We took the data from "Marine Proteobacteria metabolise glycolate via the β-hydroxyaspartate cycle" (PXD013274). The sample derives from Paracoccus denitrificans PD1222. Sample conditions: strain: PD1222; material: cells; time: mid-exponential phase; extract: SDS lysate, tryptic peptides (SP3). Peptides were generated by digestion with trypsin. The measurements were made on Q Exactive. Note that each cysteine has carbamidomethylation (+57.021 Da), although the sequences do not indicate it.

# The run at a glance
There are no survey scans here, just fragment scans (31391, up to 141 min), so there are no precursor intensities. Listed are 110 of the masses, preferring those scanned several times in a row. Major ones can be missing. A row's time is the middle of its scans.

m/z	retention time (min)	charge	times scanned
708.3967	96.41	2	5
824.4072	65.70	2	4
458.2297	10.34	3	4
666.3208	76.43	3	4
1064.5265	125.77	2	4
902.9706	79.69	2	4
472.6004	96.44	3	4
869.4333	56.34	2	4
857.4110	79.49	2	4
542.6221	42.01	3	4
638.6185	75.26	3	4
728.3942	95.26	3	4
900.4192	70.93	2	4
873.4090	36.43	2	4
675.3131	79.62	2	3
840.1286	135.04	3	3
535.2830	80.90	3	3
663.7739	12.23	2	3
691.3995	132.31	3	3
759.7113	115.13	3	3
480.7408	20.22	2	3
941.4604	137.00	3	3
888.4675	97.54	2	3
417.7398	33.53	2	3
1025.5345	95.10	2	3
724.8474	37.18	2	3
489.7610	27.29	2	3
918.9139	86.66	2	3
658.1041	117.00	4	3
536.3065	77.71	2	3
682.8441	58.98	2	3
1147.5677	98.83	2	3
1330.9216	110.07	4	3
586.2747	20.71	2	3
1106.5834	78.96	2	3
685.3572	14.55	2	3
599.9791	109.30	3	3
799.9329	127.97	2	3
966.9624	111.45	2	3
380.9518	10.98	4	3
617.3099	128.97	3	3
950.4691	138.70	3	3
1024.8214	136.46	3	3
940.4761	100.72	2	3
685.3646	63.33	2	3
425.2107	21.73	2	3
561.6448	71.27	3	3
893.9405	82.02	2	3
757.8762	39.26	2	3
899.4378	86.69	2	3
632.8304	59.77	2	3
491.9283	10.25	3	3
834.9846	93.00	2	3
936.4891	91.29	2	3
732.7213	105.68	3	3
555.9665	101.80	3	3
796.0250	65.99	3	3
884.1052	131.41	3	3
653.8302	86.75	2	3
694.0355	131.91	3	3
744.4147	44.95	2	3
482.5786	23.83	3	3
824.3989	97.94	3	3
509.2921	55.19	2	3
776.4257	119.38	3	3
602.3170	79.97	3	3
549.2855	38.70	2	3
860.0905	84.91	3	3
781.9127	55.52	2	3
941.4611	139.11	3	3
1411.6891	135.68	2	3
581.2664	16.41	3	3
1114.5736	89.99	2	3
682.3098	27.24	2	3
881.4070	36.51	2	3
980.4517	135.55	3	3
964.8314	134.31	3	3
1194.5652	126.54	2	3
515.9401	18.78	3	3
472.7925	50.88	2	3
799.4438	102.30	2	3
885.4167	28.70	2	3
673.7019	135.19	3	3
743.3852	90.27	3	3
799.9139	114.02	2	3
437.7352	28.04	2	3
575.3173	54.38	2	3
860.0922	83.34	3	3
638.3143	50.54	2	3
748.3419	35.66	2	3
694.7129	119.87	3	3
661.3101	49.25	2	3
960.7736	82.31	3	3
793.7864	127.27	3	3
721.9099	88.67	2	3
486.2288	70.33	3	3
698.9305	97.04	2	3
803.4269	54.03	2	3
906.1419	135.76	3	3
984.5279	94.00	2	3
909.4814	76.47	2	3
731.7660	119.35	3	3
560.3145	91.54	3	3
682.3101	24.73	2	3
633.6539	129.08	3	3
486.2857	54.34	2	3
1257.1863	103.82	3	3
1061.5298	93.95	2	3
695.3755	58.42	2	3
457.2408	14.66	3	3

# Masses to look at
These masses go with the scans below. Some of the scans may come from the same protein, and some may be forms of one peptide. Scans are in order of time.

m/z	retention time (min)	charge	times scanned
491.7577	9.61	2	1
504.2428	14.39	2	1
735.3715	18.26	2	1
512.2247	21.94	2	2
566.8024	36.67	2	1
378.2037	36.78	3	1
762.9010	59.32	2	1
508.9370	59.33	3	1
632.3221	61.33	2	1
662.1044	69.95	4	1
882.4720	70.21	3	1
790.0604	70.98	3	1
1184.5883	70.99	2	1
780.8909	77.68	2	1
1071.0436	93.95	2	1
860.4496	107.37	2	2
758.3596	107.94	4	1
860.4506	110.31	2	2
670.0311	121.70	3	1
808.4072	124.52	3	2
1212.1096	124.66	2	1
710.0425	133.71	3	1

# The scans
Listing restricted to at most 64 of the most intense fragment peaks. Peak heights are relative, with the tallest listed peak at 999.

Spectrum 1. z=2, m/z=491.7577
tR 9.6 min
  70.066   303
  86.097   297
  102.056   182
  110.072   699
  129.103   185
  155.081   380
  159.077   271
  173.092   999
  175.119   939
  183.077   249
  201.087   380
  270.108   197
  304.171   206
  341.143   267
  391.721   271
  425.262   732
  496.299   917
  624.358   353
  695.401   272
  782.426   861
Top hit: EASAQAHLR (99%)
From: Response regulator receiver protein (Pden_2822, A1B5W2)
Fragment annotation:
  86.10 L/I immonium
  102.06 a1
  110.07 H immonium
  159.08 internal AS
  173.09 a2
  175.12 y1
  183.08 b2-H2O
  201.09 b2
  270.11 b3-H2O
  304.17 y5-NH3 2+
  341.14 b4-H2O
  391.72 y7 2+
  425.26 y3
  496.30 y4
  624.36 y5
  695.40 y6
  782.43 y7

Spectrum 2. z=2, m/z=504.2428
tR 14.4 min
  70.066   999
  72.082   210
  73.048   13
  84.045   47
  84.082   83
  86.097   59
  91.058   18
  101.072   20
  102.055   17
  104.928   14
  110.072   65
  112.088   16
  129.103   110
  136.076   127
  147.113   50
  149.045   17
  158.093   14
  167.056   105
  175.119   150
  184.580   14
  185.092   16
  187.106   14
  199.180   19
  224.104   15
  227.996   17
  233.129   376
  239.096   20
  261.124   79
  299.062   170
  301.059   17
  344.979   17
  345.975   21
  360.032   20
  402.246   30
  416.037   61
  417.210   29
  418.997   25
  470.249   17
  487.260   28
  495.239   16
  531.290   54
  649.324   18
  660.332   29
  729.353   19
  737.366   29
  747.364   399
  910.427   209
Top hit: PYSEEQVR (99%)
From: Response regulator receiver protein (Pden_2822, A1B5W2)
Fragment annotation:
  70.07 P immonium
  72.08 V immonium
  84.05 E-H2O immonium
  101.07 Q immonium
  102.06 E immonium
  112.09 R-NH3 immonium
  136.08 Y immonium
  158.09 y1-NH3
  175.12 y1
  233.13 a2
  261.12 b2
  402.25 y3
  495.24 p-H2O 2+
  531.29 y4
  660.33 y5
  729.35 y6-H2O
  747.36 y6
  910.43 y7

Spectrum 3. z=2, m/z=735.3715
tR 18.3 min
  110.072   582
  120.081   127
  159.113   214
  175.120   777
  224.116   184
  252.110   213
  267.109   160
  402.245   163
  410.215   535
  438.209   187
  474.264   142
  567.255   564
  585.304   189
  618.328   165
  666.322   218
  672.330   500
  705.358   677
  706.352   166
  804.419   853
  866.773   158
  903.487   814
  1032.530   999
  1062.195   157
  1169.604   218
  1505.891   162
Top hit: SVNHEVVSSEGVAR (99%)
From: Activator of Hsp90 ATPase 1 family protein (Pden_1216, A1B1C7)
Fragment annotation:
  110.07 H immonium
  159.11 a2
  175.12 y1
  224.12 internal NH-CO
  252.11 internal NH
  267.11 internal HE
  402.25 y4
  410.22 a4
  438.21 b4
  567.26 b5
  585.30 y11 2+
  618.33 y6
  666.32 b6
  705.36 y7
  804.42 y8
  903.49 y9
  1032.53 y10
  1169.60 y11

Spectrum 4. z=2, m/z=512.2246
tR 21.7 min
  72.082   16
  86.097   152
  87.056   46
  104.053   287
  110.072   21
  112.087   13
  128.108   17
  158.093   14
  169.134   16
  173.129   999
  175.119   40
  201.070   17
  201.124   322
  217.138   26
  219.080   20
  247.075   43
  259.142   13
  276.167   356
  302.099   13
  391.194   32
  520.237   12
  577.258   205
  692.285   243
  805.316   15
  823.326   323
Top hit: SLMDGEDTR (99%)
From: Response regulator receiver protein (Pden_2822, A1B5W2)
Fragment annotation:
  86.10 L/I immonium
  104.05 M immonium
  112.09 R-NH3 immonium
  158.09 y1-NH3
  173.13 a2
  175.12 y1
  201.12 b2
  219.08 internal MD-CO
  247.08 internal MD
  259.14 y2-NH3
  276.17 y2
  302.10 internal DGE
  391.19 y3
  520.24 y4
  577.26 y5
  692.29 y6
  805.32 y7-H2O
  823.33 y7

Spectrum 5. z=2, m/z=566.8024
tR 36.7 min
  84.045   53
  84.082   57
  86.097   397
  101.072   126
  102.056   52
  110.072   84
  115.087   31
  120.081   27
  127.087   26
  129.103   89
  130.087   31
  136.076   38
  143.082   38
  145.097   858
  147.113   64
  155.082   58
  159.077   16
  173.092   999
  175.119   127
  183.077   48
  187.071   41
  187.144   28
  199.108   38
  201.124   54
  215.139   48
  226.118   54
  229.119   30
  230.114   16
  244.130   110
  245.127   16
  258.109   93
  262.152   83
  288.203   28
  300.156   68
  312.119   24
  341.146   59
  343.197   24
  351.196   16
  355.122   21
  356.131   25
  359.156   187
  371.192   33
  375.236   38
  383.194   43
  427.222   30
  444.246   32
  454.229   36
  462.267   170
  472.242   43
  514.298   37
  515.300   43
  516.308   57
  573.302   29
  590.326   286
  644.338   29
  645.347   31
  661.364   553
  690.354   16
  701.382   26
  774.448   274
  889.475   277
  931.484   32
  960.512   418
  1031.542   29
Top hit: TAADLAQSISR (99%)
From: Response regulator receiver protein (Pden_2822, A1B5W2)
Fragment annotation:
  84.05 Q-NH3 immonium
  86.10 L/I immonium
  101.07 Q immonium
  115.09 internal AA-CO
  143.08 internal AA
  145.10 a2
  155.08 b2-H2O
  159.08 internal AD-CO
  173.09 b2
  175.12 y1
  187.07 internal AD
  201.12 internal SI
  226.12 b3-H2O
  229.12 internal DL
  244.13 b3
  245.13 y2-NH3
  258.11 internal AAD
  262.15 y2
  300.16 internal ADL
  341.15 b4-H2O
  359.16 b4
  371.19 internal AADL
  375.24 y3
  444.25 a5
  454.23 b5-H2O
  462.27 y4
  472.24 b5
  573.30 y5-NH3
  590.33 y5
  644.34 y6-NH3
  661.36 y6
  774.45 y7
  889.48 y8
  960.51 y9
  1031.54 y10

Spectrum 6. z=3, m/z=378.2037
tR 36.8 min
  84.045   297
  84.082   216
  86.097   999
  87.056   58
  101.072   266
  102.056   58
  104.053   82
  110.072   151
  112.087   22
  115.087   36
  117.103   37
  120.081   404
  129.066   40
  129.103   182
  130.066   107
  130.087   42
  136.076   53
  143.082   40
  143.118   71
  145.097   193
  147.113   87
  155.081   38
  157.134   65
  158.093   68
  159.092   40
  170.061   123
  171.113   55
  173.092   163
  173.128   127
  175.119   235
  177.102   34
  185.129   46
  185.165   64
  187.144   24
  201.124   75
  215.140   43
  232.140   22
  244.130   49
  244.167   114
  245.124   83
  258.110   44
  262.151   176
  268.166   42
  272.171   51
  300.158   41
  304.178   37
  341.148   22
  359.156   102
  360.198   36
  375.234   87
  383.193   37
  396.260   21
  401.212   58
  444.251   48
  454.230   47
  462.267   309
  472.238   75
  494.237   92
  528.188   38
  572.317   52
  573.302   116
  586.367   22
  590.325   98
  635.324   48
Same neutral mass as scan 5, at another charge and at about the same time. Recurring here: that scan's b3, b4, b5, y1, y2, y3, y4 and y5.
Top hit: TAADLAQSISR (99%)
From: Response regulator receiver protein (Pden_2822, A1B5W2)
Fragment annotation:
  84.05 Q-NH3 immonium
  86.10 L/I immonium
  101.07 Q immonium
  112.09 R-NH3 immonium
  115.09 internal AA-CO
  143.08 internal AA
  145.10 a2
  155.08 b2-H2O
  157.13 internal LA-CO
  158.09 y1-NH3
  173.09 b2
  173.13 internal SI-CO
  175.12 y1
  185.13 internal LA
  201.12 internal SI
  244.13 b3
  245.12 y2-NH3
  258.11 internal AAD
  262.15 y2
  341.15 b4-H2O
  359.16 b4
  375.23 y3
  454.23 b5-H2O
  462.27 y4
  472.24 b5
  572.32 y5-H2O
  573.30 y5-NH3
  590.33 y5

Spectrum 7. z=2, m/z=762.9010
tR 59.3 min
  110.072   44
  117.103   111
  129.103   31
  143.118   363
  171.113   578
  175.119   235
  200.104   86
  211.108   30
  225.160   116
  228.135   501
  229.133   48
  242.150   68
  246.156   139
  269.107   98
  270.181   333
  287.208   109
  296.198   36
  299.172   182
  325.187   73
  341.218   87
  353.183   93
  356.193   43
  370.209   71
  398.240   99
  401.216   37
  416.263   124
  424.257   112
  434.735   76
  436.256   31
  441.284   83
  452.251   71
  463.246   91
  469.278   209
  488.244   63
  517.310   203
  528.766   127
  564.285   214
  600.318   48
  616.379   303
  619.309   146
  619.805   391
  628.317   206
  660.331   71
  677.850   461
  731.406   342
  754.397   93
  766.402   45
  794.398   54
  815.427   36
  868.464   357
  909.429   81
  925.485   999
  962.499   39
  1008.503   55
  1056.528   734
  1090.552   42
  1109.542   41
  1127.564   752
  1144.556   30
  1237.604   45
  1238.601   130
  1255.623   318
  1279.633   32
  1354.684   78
Top hit: GIVQAMGHDVTGIAR (99%)
From: Response regulator receiver protein (Pden_2822, A1B5W2)
Fragment annotation:
  110.07 H immonium
  143.12 a2
  171.11 b2
  175.12 y1
  200.10 internal QA
  228.14 internal VQ
  229.13 y2-NH3
  242.15 internal GIA
  246.16 y2
  270.18 b3
  299.17 internal VQA
  341.22 internal IVQ
  398.24 b4
  416.26 y4
  434.74 y8 2+
  441.28 a5
  452.25 b5-NH3
  463.25 y9 2+
  469.28 b5
  517.31 y5
  528.77 y10 2+
  564.29 y11 2+
  600.32 b6
  616.38 y6
  619.31 y12-H2O 2+
  619.81 y12-NH3 2+
  628.32 y12 2+
  677.85 y13 2+
  731.41 y7
  766.40 a8
  794.40 b8
  868.46 y8
  909.43 b9
  925.49 y9
  1008.50 b10
  1056.53 y10
  1109.54 b11
  1127.56 y11
  1237.60 y12-H2O
  1238.60 y12-NH3
  1255.62 y12
  1354.68 y13

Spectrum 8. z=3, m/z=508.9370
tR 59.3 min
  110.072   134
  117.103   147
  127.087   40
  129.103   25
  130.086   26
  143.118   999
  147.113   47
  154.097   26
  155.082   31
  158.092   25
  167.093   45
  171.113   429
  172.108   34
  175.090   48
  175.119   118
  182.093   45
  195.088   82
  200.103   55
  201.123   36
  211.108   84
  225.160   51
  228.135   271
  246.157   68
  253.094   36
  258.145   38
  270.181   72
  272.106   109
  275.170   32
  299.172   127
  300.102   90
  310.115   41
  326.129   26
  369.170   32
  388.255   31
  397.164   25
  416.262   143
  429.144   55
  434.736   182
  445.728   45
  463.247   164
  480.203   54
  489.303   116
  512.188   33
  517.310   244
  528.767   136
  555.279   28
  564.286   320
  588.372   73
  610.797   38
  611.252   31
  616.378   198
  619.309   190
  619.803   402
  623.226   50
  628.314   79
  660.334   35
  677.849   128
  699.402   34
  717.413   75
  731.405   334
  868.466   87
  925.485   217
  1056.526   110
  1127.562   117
The same neutral mass as scan 7, in a different charge state and at about the same time. Recurring here: scan 7's y9, y9 2+, y10, y10 2+, y11, y11 2+, y12 2+ and y13 2+.
Top hit: GIVQAMGHDVTGIAR (99%)
From: Response regulator receiver protein (Pden_2822, A1B5W2)
Fragment annotation:
  110.07 H immonium
  143.12 a2
  158.09 y1-NH3
  167.09 internal GH-CO
  171.11 b2
  172.11 internal QA-CO
  175.12 y1
  195.09 internal GH
  200.10 internal QA
  201.12 internal VT
  228.14 internal VQ
  246.16 y2
  253.09 internal HD
  258.15 internal VTG
  270.18 b3
  299.17 internal VQA
  310.12 internal GHD
  326.13 internal MGH
  397.16 internal AMGH
  416.26 y4
  434.74 y8 2+
  463.25 y9 2+
  517.31 y5
  528.77 y10 2+
  555.28 b11 2+
  564.29 y11 2+
  616.38 y6
  619.31 y12-H2O 2+
  619.80 y12-NH3 2+
  628.31 y12 2+
  677.85 y13 2+
  731.41 y7
  868.47 y8
  925.49 y9
  1056.53 y10
  1127.56 y11

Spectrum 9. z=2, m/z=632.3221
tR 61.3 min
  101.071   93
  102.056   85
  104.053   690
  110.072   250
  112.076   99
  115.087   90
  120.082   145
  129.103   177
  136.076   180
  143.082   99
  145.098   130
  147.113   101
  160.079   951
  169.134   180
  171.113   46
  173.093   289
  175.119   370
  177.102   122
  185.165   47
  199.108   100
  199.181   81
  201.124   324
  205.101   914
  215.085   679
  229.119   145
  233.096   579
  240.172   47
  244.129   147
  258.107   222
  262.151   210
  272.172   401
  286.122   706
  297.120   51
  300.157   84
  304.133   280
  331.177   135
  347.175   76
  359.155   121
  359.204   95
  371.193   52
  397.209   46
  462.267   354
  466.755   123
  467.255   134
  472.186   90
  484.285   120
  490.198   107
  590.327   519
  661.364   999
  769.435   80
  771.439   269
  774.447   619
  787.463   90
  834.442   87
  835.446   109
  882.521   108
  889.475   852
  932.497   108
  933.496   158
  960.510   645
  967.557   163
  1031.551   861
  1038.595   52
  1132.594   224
Relative to scan 5, the neutral mass is about 131.04 Da heavier. Recurring here: that scan's y2, y4, y5, y6, y7, y8, y9 and y10. Moved by the same mass: scan 5's b2 to 304.13 (b3 here), b4 to 490.20 (b5 here).
Top hit: MTAADLAQSISR (99%)
From: Response regulator receiver protein (Pden_2822, A1B5W2)
Fragment annotation:
  101.07 Q immonium
  104.05 M immonium
  115.09 internal AA-CO
  143.08 internal AA
  145.10 internal TA-CO
  173.09 internal TA
  175.12 y1
  201.12 internal SI
  205.10 a2
  215.09 b2-H2O
  229.12 internal DL
  233.10 b2
  244.13 internal TAA
  258.11 internal AAD
  262.15 y2
  286.12 b3-H2O
  300.16 internal ADL
  304.13 b3
  359.16 internal TAAD
  371.19 internal AADL
  462.27 y4
  472.19 b5-H2O
  490.20 b5
  590.33 y5
  661.36 y6
  774.45 y7
  889.48 y8
  960.51 y9
  1031.55 y10
  1132.59 y11

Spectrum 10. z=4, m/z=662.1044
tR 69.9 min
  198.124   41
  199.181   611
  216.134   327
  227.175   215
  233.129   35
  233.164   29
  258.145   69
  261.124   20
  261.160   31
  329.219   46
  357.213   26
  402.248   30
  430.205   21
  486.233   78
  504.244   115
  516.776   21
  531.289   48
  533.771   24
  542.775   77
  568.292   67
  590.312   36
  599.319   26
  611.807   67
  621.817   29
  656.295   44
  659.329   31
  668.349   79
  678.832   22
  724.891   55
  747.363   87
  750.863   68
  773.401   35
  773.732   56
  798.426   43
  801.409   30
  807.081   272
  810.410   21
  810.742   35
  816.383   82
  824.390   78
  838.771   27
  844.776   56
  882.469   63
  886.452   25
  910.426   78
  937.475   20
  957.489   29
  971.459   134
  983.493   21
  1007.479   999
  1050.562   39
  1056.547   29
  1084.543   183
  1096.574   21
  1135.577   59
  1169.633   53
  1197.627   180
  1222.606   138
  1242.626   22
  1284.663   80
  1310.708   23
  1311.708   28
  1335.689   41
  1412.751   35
Compared with scan 2, the neutral mass is about 1637.92 Da heavier. Shared peaks include scan 2's y3, y4, y6 and y7.
Top hit: LLTGDRPEPAFLISKPYSEEQVR (99%)
From: Response regulator receiver protein (Pden_2822, A1B5W2)
Fragment annotation:
  198.12 internal SK-H2O
  199.18 a2
  216.13 internal SK
  227.18 b2
  233.13 internal PY-CO
  233.16 internal FL-CO
  261.12 internal PY
  261.16 internal FL
  329.22 internal ISK
  402.25 y3
  430.21 internal TGDR
  504.24 y8 2+
  516.78 b10-H2O 2+
  531.29 y4
  568.29 y9 2+
  590.31 b11-H2O 2+
  599.32 b11 2+
  611.81 y10 2+
  668.35 y11 2+
  724.89 y12 2+
  747.36 y6
  773.40 y20 3+
  773.73 y20 3+ iso1
  798.43 y13 2+
  807.08 y21 3+
  844.78 y22 3+
  882.47 b8
  910.43 y7
  1007.48 y8
  1050.56 b10
  1135.58 y9
  1169.63 a11
  1197.63 b11
  1222.61 y10
  1310.71 b12
  1311.71 b12 iso1
  1335.69 y11

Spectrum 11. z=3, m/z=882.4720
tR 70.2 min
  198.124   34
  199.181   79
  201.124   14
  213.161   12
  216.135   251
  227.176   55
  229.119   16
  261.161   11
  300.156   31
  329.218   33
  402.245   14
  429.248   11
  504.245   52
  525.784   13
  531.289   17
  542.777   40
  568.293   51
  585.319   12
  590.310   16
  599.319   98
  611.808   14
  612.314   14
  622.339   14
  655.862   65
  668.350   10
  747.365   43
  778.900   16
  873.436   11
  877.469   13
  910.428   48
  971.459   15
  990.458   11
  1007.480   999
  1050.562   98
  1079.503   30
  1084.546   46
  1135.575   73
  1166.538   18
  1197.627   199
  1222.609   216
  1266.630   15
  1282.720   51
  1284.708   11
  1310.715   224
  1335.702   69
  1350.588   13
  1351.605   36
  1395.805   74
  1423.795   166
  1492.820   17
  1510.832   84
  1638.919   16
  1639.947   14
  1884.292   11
The same neutral mass as scan 10, in a different charge state and at about the same time. The peaks in common include that scan's y8, y8 2+, y9, y9 2+, y10, y10 2+, y11 and y11 2+.
Top hit: LLTGDRPEPAFLISKPYSEEQVR (99%)
From: Response regulator receiver protein (Pden_2822, A1B5W2)
Fragment annotation:
  198.12 internal SK-H2O
  199.18 a2
  201.12 internal IS
  216.14 internal SK
  227.18 b2
  261.16 internal FL
  329.22 internal ISK
  402.25 y3
  429.25 internal PAFL
  504.25 y8 2+
  525.78 b10 2+
  531.29 y4
  568.29 y9 2+
  590.31 b11-H2O 2+
  599.32 b11 2+
  611.81 y10 2+
  612.31 y10 2+ iso1
  655.86 b12 2+
  668.35 y11 2+
  747.37 y6
  910.43 y7
  990.46 y8-NH3
  1007.48 y8
  1050.56 b10
  1135.58 y9
  1197.63 b11
  1222.61 y10
  1282.72 a12
  1310.72 b12
  1335.70 y11
  1395.81 a13
  1423.80 b13
  1492.82 b14-H2O
  1510.83 b14
  1638.92 b15

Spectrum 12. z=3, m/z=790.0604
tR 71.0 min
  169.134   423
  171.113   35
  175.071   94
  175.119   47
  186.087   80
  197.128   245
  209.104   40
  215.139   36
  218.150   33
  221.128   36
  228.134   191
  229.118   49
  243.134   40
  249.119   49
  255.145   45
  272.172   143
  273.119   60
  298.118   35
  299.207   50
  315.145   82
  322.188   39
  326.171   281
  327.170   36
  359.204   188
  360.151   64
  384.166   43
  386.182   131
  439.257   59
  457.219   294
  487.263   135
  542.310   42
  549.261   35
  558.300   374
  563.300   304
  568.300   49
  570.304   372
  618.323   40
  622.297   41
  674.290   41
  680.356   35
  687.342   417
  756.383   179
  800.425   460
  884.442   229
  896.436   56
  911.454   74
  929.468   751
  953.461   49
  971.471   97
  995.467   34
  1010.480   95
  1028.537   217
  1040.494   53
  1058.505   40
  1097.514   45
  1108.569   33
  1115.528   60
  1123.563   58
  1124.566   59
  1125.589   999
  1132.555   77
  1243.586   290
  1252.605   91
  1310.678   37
Top hit: TFHAIWQSSGQPVELEAQSPR (99%)
From: Response regulator receiver protein (Pden_2822, A1B5W2)
Fragment annotation:
  169.13 internal PV-CO
  175.07 internal SS
  175.12 y1
  186.09 internal GQ
  197.13 internal PV
  209.10 internal HA
  215.14 internal EL-CO
  221.13 a2
  229.12 internal VE
  243.13 internal EL
  255.15 y2-NH3
  272.17 y2
  273.12 internal SGQ
  315.15 internal WQ
  322.19 internal HAI
  326.17 internal PVE
  359.20 y3
  360.15 internal QSSG
  386.18 b3
  439.26 internal PVEL
  457.22 b4
  487.26 y4
  542.31 a5
  549.26 b10-H2O 2+
  558.30 y5
  563.30 y10 2+
  568.30 internal PVELE
  570.30 b5
  618.32 y11-H2O 2+
  622.30 b11 2+
  687.34 y6
  756.38 b6
  800.43 y7
  884.44 b7
  911.45 y8-H2O
  929.47 y8
  953.46 b8-H2O
  971.47 b8
  1028.54 y9
  1040.49 b9-H2O
  1058.51 b9
  1108.57 y10-NH3
  1115.53 b10
  1125.59 y10
  1243.59 b11
  1310.68 y12

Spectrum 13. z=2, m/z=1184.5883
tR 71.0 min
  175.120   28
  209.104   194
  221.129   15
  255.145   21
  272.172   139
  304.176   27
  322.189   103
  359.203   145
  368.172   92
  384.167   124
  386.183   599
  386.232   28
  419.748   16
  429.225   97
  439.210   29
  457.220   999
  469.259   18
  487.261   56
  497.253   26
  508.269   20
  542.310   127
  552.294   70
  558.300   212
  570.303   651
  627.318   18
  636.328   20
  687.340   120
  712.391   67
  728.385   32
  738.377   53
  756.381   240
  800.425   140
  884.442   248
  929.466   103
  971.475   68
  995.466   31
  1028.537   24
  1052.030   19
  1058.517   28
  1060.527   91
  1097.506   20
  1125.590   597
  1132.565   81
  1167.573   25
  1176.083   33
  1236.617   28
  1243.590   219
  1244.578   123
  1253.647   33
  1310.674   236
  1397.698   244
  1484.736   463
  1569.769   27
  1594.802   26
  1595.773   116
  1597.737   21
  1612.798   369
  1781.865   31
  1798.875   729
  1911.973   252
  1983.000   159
Same neutral mass as scan 12, at another charge and at about the same time. The peaks in common include scan 12's y4, y5, y6, y7, y8, y9, y10 and y12.
Top hit: TFHAIWQSSGQPVELEAQSPR (99%)
From: Response regulator receiver protein (Pden_2822, A1B5W2)
Fragment annotation:
  175.12 y1
  209.10 internal HA
  221.13 a2
  255.15 y2-NH3
  272.17 y2
  322.19 internal HAI
  359.20 y3
  368.17 b3-H2O
  386.18 b3
  429.23 a4
  439.21 b4-H2O
  457.22 b4
  469.26 y4-H2O
  487.26 y4
  508.27 internal HAIW
  542.31 a5
  552.29 b5-H2O
  558.30 y5
  570.30 b5
  627.32 y11 2+
  687.34 y6
  728.39 a6
  738.38 b6-H2O
  756.38 b6
  800.43 y7
  884.44 b7
  929.47 y8
  971.48 b8
  1028.54 y9
  1052.03 y19-NH3 2+
  1058.52 b9
  1060.53 y19 2+
  1097.51 b10-H2O
  1125.59 y10
  1176.08 p-NH3 2+
  1236.62 y11-NH3
  1243.59 b11
  1253.65 y11
  1310.67 y12
  1397.70 y13
  1484.74 y14
  1594.80 y15-H2O
  1595.77 y15-NH3
  1612.80 y15
  1781.87 y16-NH3
  1798.88 y16
  1911.97 y17
  1983.00 y18

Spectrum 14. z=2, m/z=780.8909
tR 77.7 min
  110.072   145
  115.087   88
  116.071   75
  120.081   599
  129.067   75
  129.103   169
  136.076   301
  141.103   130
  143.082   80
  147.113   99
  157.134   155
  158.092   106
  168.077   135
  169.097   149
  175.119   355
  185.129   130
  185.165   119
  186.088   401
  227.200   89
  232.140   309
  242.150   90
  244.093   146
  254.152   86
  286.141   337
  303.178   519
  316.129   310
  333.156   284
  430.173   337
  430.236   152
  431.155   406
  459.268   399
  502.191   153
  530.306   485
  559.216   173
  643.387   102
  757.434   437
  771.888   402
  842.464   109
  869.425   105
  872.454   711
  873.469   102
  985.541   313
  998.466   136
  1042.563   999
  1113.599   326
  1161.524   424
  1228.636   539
Top hit: QGFDAGLDNLAGVAGR (99%)
From: Activator of Hsp90 ATPase 1 family protein (Pden_1216, A1B1C7)
Fragment annotation:
  120.08 F immonium
  129.07 internal AG
  157.13 internal LA-CO
  158.09 a2
  168.08 b2-H2O
  175.12 y1
  185.13 internal LA
  186.09 b2
  232.14 y2
  242.15 internal AGL
  244.09 internal DAG
  286.14 internal GLD
  303.18 y3
  316.13 b3-NH3
  333.16 b3
  430.17 b4-H2O
  431.16 b4-NH3
  459.27 y5
  502.19 b5-NH3
  530.31 y6
  559.22 b6-NH3
  643.39 y7
  757.43 y8
  771.89 p-H2O 2+
  872.45 y9
  985.54 y10
  1042.56 y11
  1113.60 y12
  1228.64 y13

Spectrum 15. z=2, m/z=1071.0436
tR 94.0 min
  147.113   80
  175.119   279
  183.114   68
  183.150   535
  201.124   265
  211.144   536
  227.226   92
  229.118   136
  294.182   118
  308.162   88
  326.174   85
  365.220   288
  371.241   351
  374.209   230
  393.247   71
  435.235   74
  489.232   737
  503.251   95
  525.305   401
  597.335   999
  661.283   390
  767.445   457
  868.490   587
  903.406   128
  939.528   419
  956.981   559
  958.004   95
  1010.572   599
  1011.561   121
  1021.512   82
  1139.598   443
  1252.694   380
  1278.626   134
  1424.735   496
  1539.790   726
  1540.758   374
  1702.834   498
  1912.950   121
Top hit: EVPLYDGDLEAATGLPEPVR (99%)
From: NADPH-dependent FMN reductase (Pden_4789, A1BBF6)
Fragment annotation:
  175.12 y1
  183.15 internal PL-CO
  201.12 a2
  211.14 internal PL
  229.12 b2
  308.16 b3-H2O
  326.17 b3
  371.24 y3
  374.21 internal PLY
  489.23 internal PLYD
  597.34 y5
  661.28 internal PLYDGD
  767.45 y7
  868.49 y8
  939.53 y9
  956.98 y18 2+
  1010.57 y10
  1139.60 y11
  1252.69 y12
  1424.74 y14
  1539.79 y15
  1702.83 y16
  1912.95 y18

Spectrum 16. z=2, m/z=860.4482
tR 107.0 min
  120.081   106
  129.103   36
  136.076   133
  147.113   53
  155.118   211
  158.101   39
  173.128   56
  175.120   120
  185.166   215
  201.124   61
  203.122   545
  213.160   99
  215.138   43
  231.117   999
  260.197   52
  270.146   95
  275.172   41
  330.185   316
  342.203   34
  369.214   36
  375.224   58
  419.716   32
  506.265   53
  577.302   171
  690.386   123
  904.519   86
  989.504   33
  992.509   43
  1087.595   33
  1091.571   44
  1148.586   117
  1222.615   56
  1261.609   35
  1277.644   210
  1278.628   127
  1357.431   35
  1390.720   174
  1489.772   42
Top hit: VMVIEDETIIAMDLK (99%)
From: Response regulator receiver protein (Pden_2822, A1B5W2)
Fragment annotation:
  129.10 y1-H2O
  147.11 y1
  185.17 internal VI-CO
  203.12 a2
  213.16 internal VI
  215.14 internal TI
  231.12 b2
  260.20 y2
  330.19 b3
  342.20 internal VIE
  375.22 y3
  506.27 y4
  577.30 y5
  690.39 y6
  904.52 y8
  1148.59 y10
  1390.72 y12
  1489.77 y13

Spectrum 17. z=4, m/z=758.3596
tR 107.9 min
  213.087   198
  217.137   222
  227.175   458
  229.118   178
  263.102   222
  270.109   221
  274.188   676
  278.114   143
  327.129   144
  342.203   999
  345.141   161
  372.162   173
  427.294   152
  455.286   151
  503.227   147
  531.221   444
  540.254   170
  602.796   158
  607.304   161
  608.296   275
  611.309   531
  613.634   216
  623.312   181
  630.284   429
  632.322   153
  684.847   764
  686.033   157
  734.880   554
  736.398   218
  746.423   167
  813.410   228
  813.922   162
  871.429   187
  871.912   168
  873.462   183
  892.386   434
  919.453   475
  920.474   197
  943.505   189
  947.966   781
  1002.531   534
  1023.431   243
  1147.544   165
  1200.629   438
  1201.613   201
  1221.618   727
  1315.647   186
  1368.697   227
Top hit: TGGEWVFDMIGPDGTVFPNHHLYGEVR (99%)
From: Activator of Hsp90 ATPase 1 family protein (Pden_1216, A1B1C7)
Fragment annotation:
  213.09 internal PD
  229.12 internal EV
  263.10 internal FD
  270.11 internal GPD
  274.19 y2
  327.13 b4-H2O
  345.14 b4
  503.23 a5
  531.22 b5
  602.80 y10-NH3 2+
  611.31 y10 2+
  623.31 y5
  630.28 b6
  632.32 y17 3+
  684.85 y11 2+
  736.40 y6
  813.41 y14 2+
  873.46 y7
  892.39 b8
  919.45 y16 2+
  947.97 y17 2+
  1023.43 b9
  1221.62 y10
  1368.70 y11

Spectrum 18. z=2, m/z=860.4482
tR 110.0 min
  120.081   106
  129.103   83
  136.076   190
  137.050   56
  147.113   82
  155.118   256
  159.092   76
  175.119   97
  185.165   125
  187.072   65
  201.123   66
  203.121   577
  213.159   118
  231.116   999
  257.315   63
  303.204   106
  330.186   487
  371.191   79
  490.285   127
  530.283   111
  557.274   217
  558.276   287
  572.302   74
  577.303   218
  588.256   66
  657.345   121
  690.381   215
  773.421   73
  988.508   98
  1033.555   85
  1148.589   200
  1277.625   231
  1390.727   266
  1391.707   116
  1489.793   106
The same precursor as scan 16, but 3 min later. Shared peaks include that scan's b2, b3, y1, y5, y6, y10, y12 and y13.
Top hit: VMVIEDETIIAMDLK (99%)
From: Response regulator receiver protein (Pden_2822, A1B5W2)
Fragment annotation:
  129.10 y1-H2O
  147.11 y1
  185.17 internal VI-CO
  203.12 a2
  213.16 internal VI
  231.12 b2
  330.19 b3
  572.30 b5
  577.30 y5
  690.38 y6
  1033.56 y9
  1148.59 y10
  1277.63 y11
  1390.73 y12
  1489.79 y13

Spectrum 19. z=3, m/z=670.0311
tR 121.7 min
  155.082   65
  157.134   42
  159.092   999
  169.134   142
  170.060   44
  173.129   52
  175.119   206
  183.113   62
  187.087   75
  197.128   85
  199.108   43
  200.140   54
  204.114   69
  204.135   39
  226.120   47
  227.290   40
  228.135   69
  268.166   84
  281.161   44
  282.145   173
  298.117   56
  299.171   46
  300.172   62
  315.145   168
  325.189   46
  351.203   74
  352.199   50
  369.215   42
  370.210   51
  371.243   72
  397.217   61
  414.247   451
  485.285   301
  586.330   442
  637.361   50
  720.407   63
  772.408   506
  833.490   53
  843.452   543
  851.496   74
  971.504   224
Top hit: QVAAPVATLWQAWTAPAAR (99%)
From: Activator of Hsp90 ATPase 1 family protein (Pden_1216, A1B1C7)
Fragment annotation:
  159.09 W immonium
  169.13 internal PV-CO
  175.12 y1
  197.13 internal PV
  200.14 a2
  228.14 b2
  268.17 internal APV
  281.16 b3-H2O
  282.15 b3-NH3
  299.17 b3
  300.17 y3-NH3
  315.15 internal WQ
  352.20 b4-H2O
  369.22 internal PVAT
  370.21 b4
  397.22 y4-NH3
  414.25 y4
  485.29 y5
  586.33 y6
  637.36 b7
  720.41 b8-H2O
  772.41 y7
  833.49 b9-H2O
  843.45 y8
  851.50 b9
  971.50 y9

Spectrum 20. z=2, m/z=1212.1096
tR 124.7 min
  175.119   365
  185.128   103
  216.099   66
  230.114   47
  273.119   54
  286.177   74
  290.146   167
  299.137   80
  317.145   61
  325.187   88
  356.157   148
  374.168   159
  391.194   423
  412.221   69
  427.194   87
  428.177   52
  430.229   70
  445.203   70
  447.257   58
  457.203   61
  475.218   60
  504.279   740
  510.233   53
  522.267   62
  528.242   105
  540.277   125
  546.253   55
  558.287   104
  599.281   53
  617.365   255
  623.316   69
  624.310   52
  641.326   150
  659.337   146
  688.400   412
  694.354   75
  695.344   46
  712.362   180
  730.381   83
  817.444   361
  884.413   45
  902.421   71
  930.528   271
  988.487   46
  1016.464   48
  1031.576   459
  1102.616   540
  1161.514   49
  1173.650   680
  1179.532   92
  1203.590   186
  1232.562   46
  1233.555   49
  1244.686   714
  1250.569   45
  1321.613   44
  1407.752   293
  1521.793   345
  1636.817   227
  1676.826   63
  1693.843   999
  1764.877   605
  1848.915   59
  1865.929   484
Top hit: ALTGSQTAGDNYAAATLEAILTDR (99%)
From: Response regulator receiver protein (Pden_2822, A1B5W2)
Fragment annotation:
  175.12 y1
  185.13 b2
  216.10 internal SQ
  230.11 internal QT
  273.12 y2-NH3
  286.18 b3
  290.15 y2
  299.14 internal SQT-H2O
  317.15 internal SQT
  325.19 b4-H2O
  374.17 y3-NH3
  391.19 y3
  412.22 b5-H2O
  430.23 b5
  504.28 y4
  540.28 b6-H2O
  558.29 b6
  617.37 y5
  641.33 b7-H2O
  659.34 b7
  688.40 y6
  712.36 b8-H2O
  730.38 b8
  817.44 y7
  884.41 b10-H2O
  902.42 b10
  930.53 y8
  988.49 y19-H2O 2+
  1016.46 b11
  1031.58 y9
  1102.62 y10
  1161.51 b12-H2O
  1173.65 y11
  1179.53 b12
  1203.59 p-NH3 2+
  1232.56 b13-H2O
  1233.56 b13-H2O iso1
  1244.69 y12
  1250.57 b13
  1321.61 b14
  1407.75 y13
  1521.79 y14
  1636.82 y15
  1676.83 y16-NH3
  1693.84 y16
  1764.88 y17
  1848.92 y18-NH3
  1865.93 y18

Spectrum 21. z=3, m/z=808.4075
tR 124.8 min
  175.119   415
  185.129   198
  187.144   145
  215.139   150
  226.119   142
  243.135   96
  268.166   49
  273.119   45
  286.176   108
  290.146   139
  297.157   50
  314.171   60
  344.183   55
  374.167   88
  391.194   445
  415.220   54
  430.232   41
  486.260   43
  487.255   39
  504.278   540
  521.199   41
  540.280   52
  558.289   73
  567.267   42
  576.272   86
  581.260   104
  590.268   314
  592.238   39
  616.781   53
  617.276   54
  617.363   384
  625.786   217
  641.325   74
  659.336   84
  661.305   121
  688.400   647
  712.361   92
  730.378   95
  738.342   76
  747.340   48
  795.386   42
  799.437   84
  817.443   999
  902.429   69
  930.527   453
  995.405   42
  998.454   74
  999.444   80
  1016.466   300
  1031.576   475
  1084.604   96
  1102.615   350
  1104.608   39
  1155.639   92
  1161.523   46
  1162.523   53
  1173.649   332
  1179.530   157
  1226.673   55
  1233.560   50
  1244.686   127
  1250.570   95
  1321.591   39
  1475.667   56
The same neutral mass as scan 20, at another charge and at about the same time. The peaks in common include scan 20's y5, y6, y7, y8, y9, y10, y11 and y12.
Top hit: ALTGSQTAGDNYAAATLEAILTDR (99%)
From: Response regulator receiver protein (Pden_2822, A1B5W2)
Fragment annotation:
  175.12 y1
  185.13 b2
  187.14 internal LT-CO
  215.14 internal LT
  243.14 internal LE
  268.17 b3-H2O
  273.12 y2-NH3
  286.18 b3
  290.15 y2
  314.17 internal LEA
  344.18 internal TLE
  374.17 y3-NH3
  391.19 y3
  415.22 internal ATLE
  430.23 b5
  487.26 y4-NH3
  504.28 y4
  540.28 b6-H2O
  558.29 b6
  617.36 y5
  641.33 b7-H2O
  659.34 b7
  688.40 y6
  712.36 b8-H2O
  730.38 b8
  799.44 y7-H2O
  817.44 y7
  902.43 b10
  930.53 y8
  998.45 b11-H2O
  999.44 b11-NH3
  1016.47 b11
  1031.58 y9
  1084.60 y10-H2O
  1102.62 y10
  1155.64 y11-H2O
  1161.52 b12-H2O
  1162.52 b12-H2O iso1
  1173.65 y11
  1179.53 b12
  1226.67 y12-H2O
  1244.69 y12
  1250.57 b13
  1475.67 b16-H2O

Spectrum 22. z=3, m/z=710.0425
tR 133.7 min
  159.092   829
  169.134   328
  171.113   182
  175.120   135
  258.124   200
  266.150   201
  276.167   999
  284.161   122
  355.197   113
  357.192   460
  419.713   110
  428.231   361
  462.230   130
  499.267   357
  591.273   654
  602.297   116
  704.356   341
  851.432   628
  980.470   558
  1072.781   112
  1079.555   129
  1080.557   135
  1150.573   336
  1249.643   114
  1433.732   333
Top hit: AVWAAPVPSVAVEFLEADTR (99%)
From: Activator of Hsp90 ATPase 1 family protein (Pden_1216, A1B1C7)
Fragment annotation:
  159.09 W immonium
  171.11 b2
  175.12 y1
  258.12 internal WA
  266.15 internal VPS-H2O
  276.17 y2
  284.16 internal VPS
  355.20 internal PSVA
  357.19 b3
  428.23 b4
  462.23 y4
  499.27 b5
  591.27 y5
  704.36 y6
  851.43 y7
  980.47 y8
  1150.57 y10
  1249.64 y11
  1433.73 y13

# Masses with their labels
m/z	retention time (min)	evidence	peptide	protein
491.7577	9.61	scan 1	EASAQAHLR	Response regulator receiver protein (A1B5W2)
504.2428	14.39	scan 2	PYSEEQVR	Response regulator receiver protein (A1B5W2)
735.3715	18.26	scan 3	SVNHEVVSSEGVAR	Activator of Hsp90 ATPase 1 family protein (A1B1C7)
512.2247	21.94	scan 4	SLMDGEDTR	Response regulator receiver protein (A1B5W2)
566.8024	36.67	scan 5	TAADLAQSISR	Response regulator receiver protein (A1B5W2)
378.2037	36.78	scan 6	TAADLAQSISR	Response regulator receiver protein (A1B5W2)
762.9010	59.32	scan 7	GIVQAMGHDVTGIAR	Response regulator receiver protein (A1B5W2)
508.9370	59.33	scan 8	GIVQAMGHDVTGIAR	Response regulator receiver protein (A1B5W2)
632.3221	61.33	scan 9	MTAADLAQSISR	Response regulator receiver protein (A1B5W2)
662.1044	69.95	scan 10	LLTGDRPEPAFLISKPYSEEQVR	Response regulator receiver protein (A1B5W2)
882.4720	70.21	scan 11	LLTGDRPEPAFLISKPYSEEQVR	Response regulator receiver protein (A1B5W2)
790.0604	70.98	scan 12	TFHAIWQSSGQPVELEAQSPR	Response regulator receiver protein (A1B5W2)
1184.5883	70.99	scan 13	TFHAIWQSSGQPVELEAQSPR	Response regulator receiver protein (A1B5W2)
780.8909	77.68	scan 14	QGFDAGLDNLAGVAGR	Activator of Hsp90 ATPase 1 family protein (A1B1C7)
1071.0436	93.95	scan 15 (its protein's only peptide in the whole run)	EVPLYDGDLEAATGLPEPVR	NADPH-dependent FMN reductase (A1BBF6) (rests on one peptide)
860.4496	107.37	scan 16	VMVIEDETIIAMDLK	Response regulator receiver protein (A1B5W2)
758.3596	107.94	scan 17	TGGEWVFDMIGPDGTVFPNHHLYGEVR	Activator of Hsp90 ATPase 1 family protein (A1B1C7)
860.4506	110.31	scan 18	VMVIEDETIIAMDLK	Response regulator receiver protein (A1B5W2)
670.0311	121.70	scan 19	QVAAPVATLWQAWTAPAAR	Activator of Hsp90 ATPase 1 family protein (A1B1C7)
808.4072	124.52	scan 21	ALTGSQTAGDNYAAATLEAILTDR	Response regulator receiver protein (A1B5W2)
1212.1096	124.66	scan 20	ALTGSQTAGDNYAAATLEAILTDR	Response regulator receiver protein (A1B5W2)
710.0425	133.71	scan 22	AVWAAPVPSVAVEFLEADTR	Activator of Hsp90 ATPase 1 family protein (A1B1C7)

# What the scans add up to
- Scans 1, 2, 4, 5, 6, 7, 8, 9, 10, 11, 12, 13, 16, 18, 20 and 21: 10 peptides of Response regulator receiver protein (Pden_2822, A1B5W2). These scans cover residues 1-12, 23-55, 61-90, 143-172 and 227-249 of its 267 residues.
- Scans 3, 14, 17, 19 and 22: 5 peptides of Activator of Hsp90 ATPase 1 family protein (Pden_1216, A1B1C7). These scans cover residues 12-50, 82-95, 132-147 and 192-218 of its 290 residues.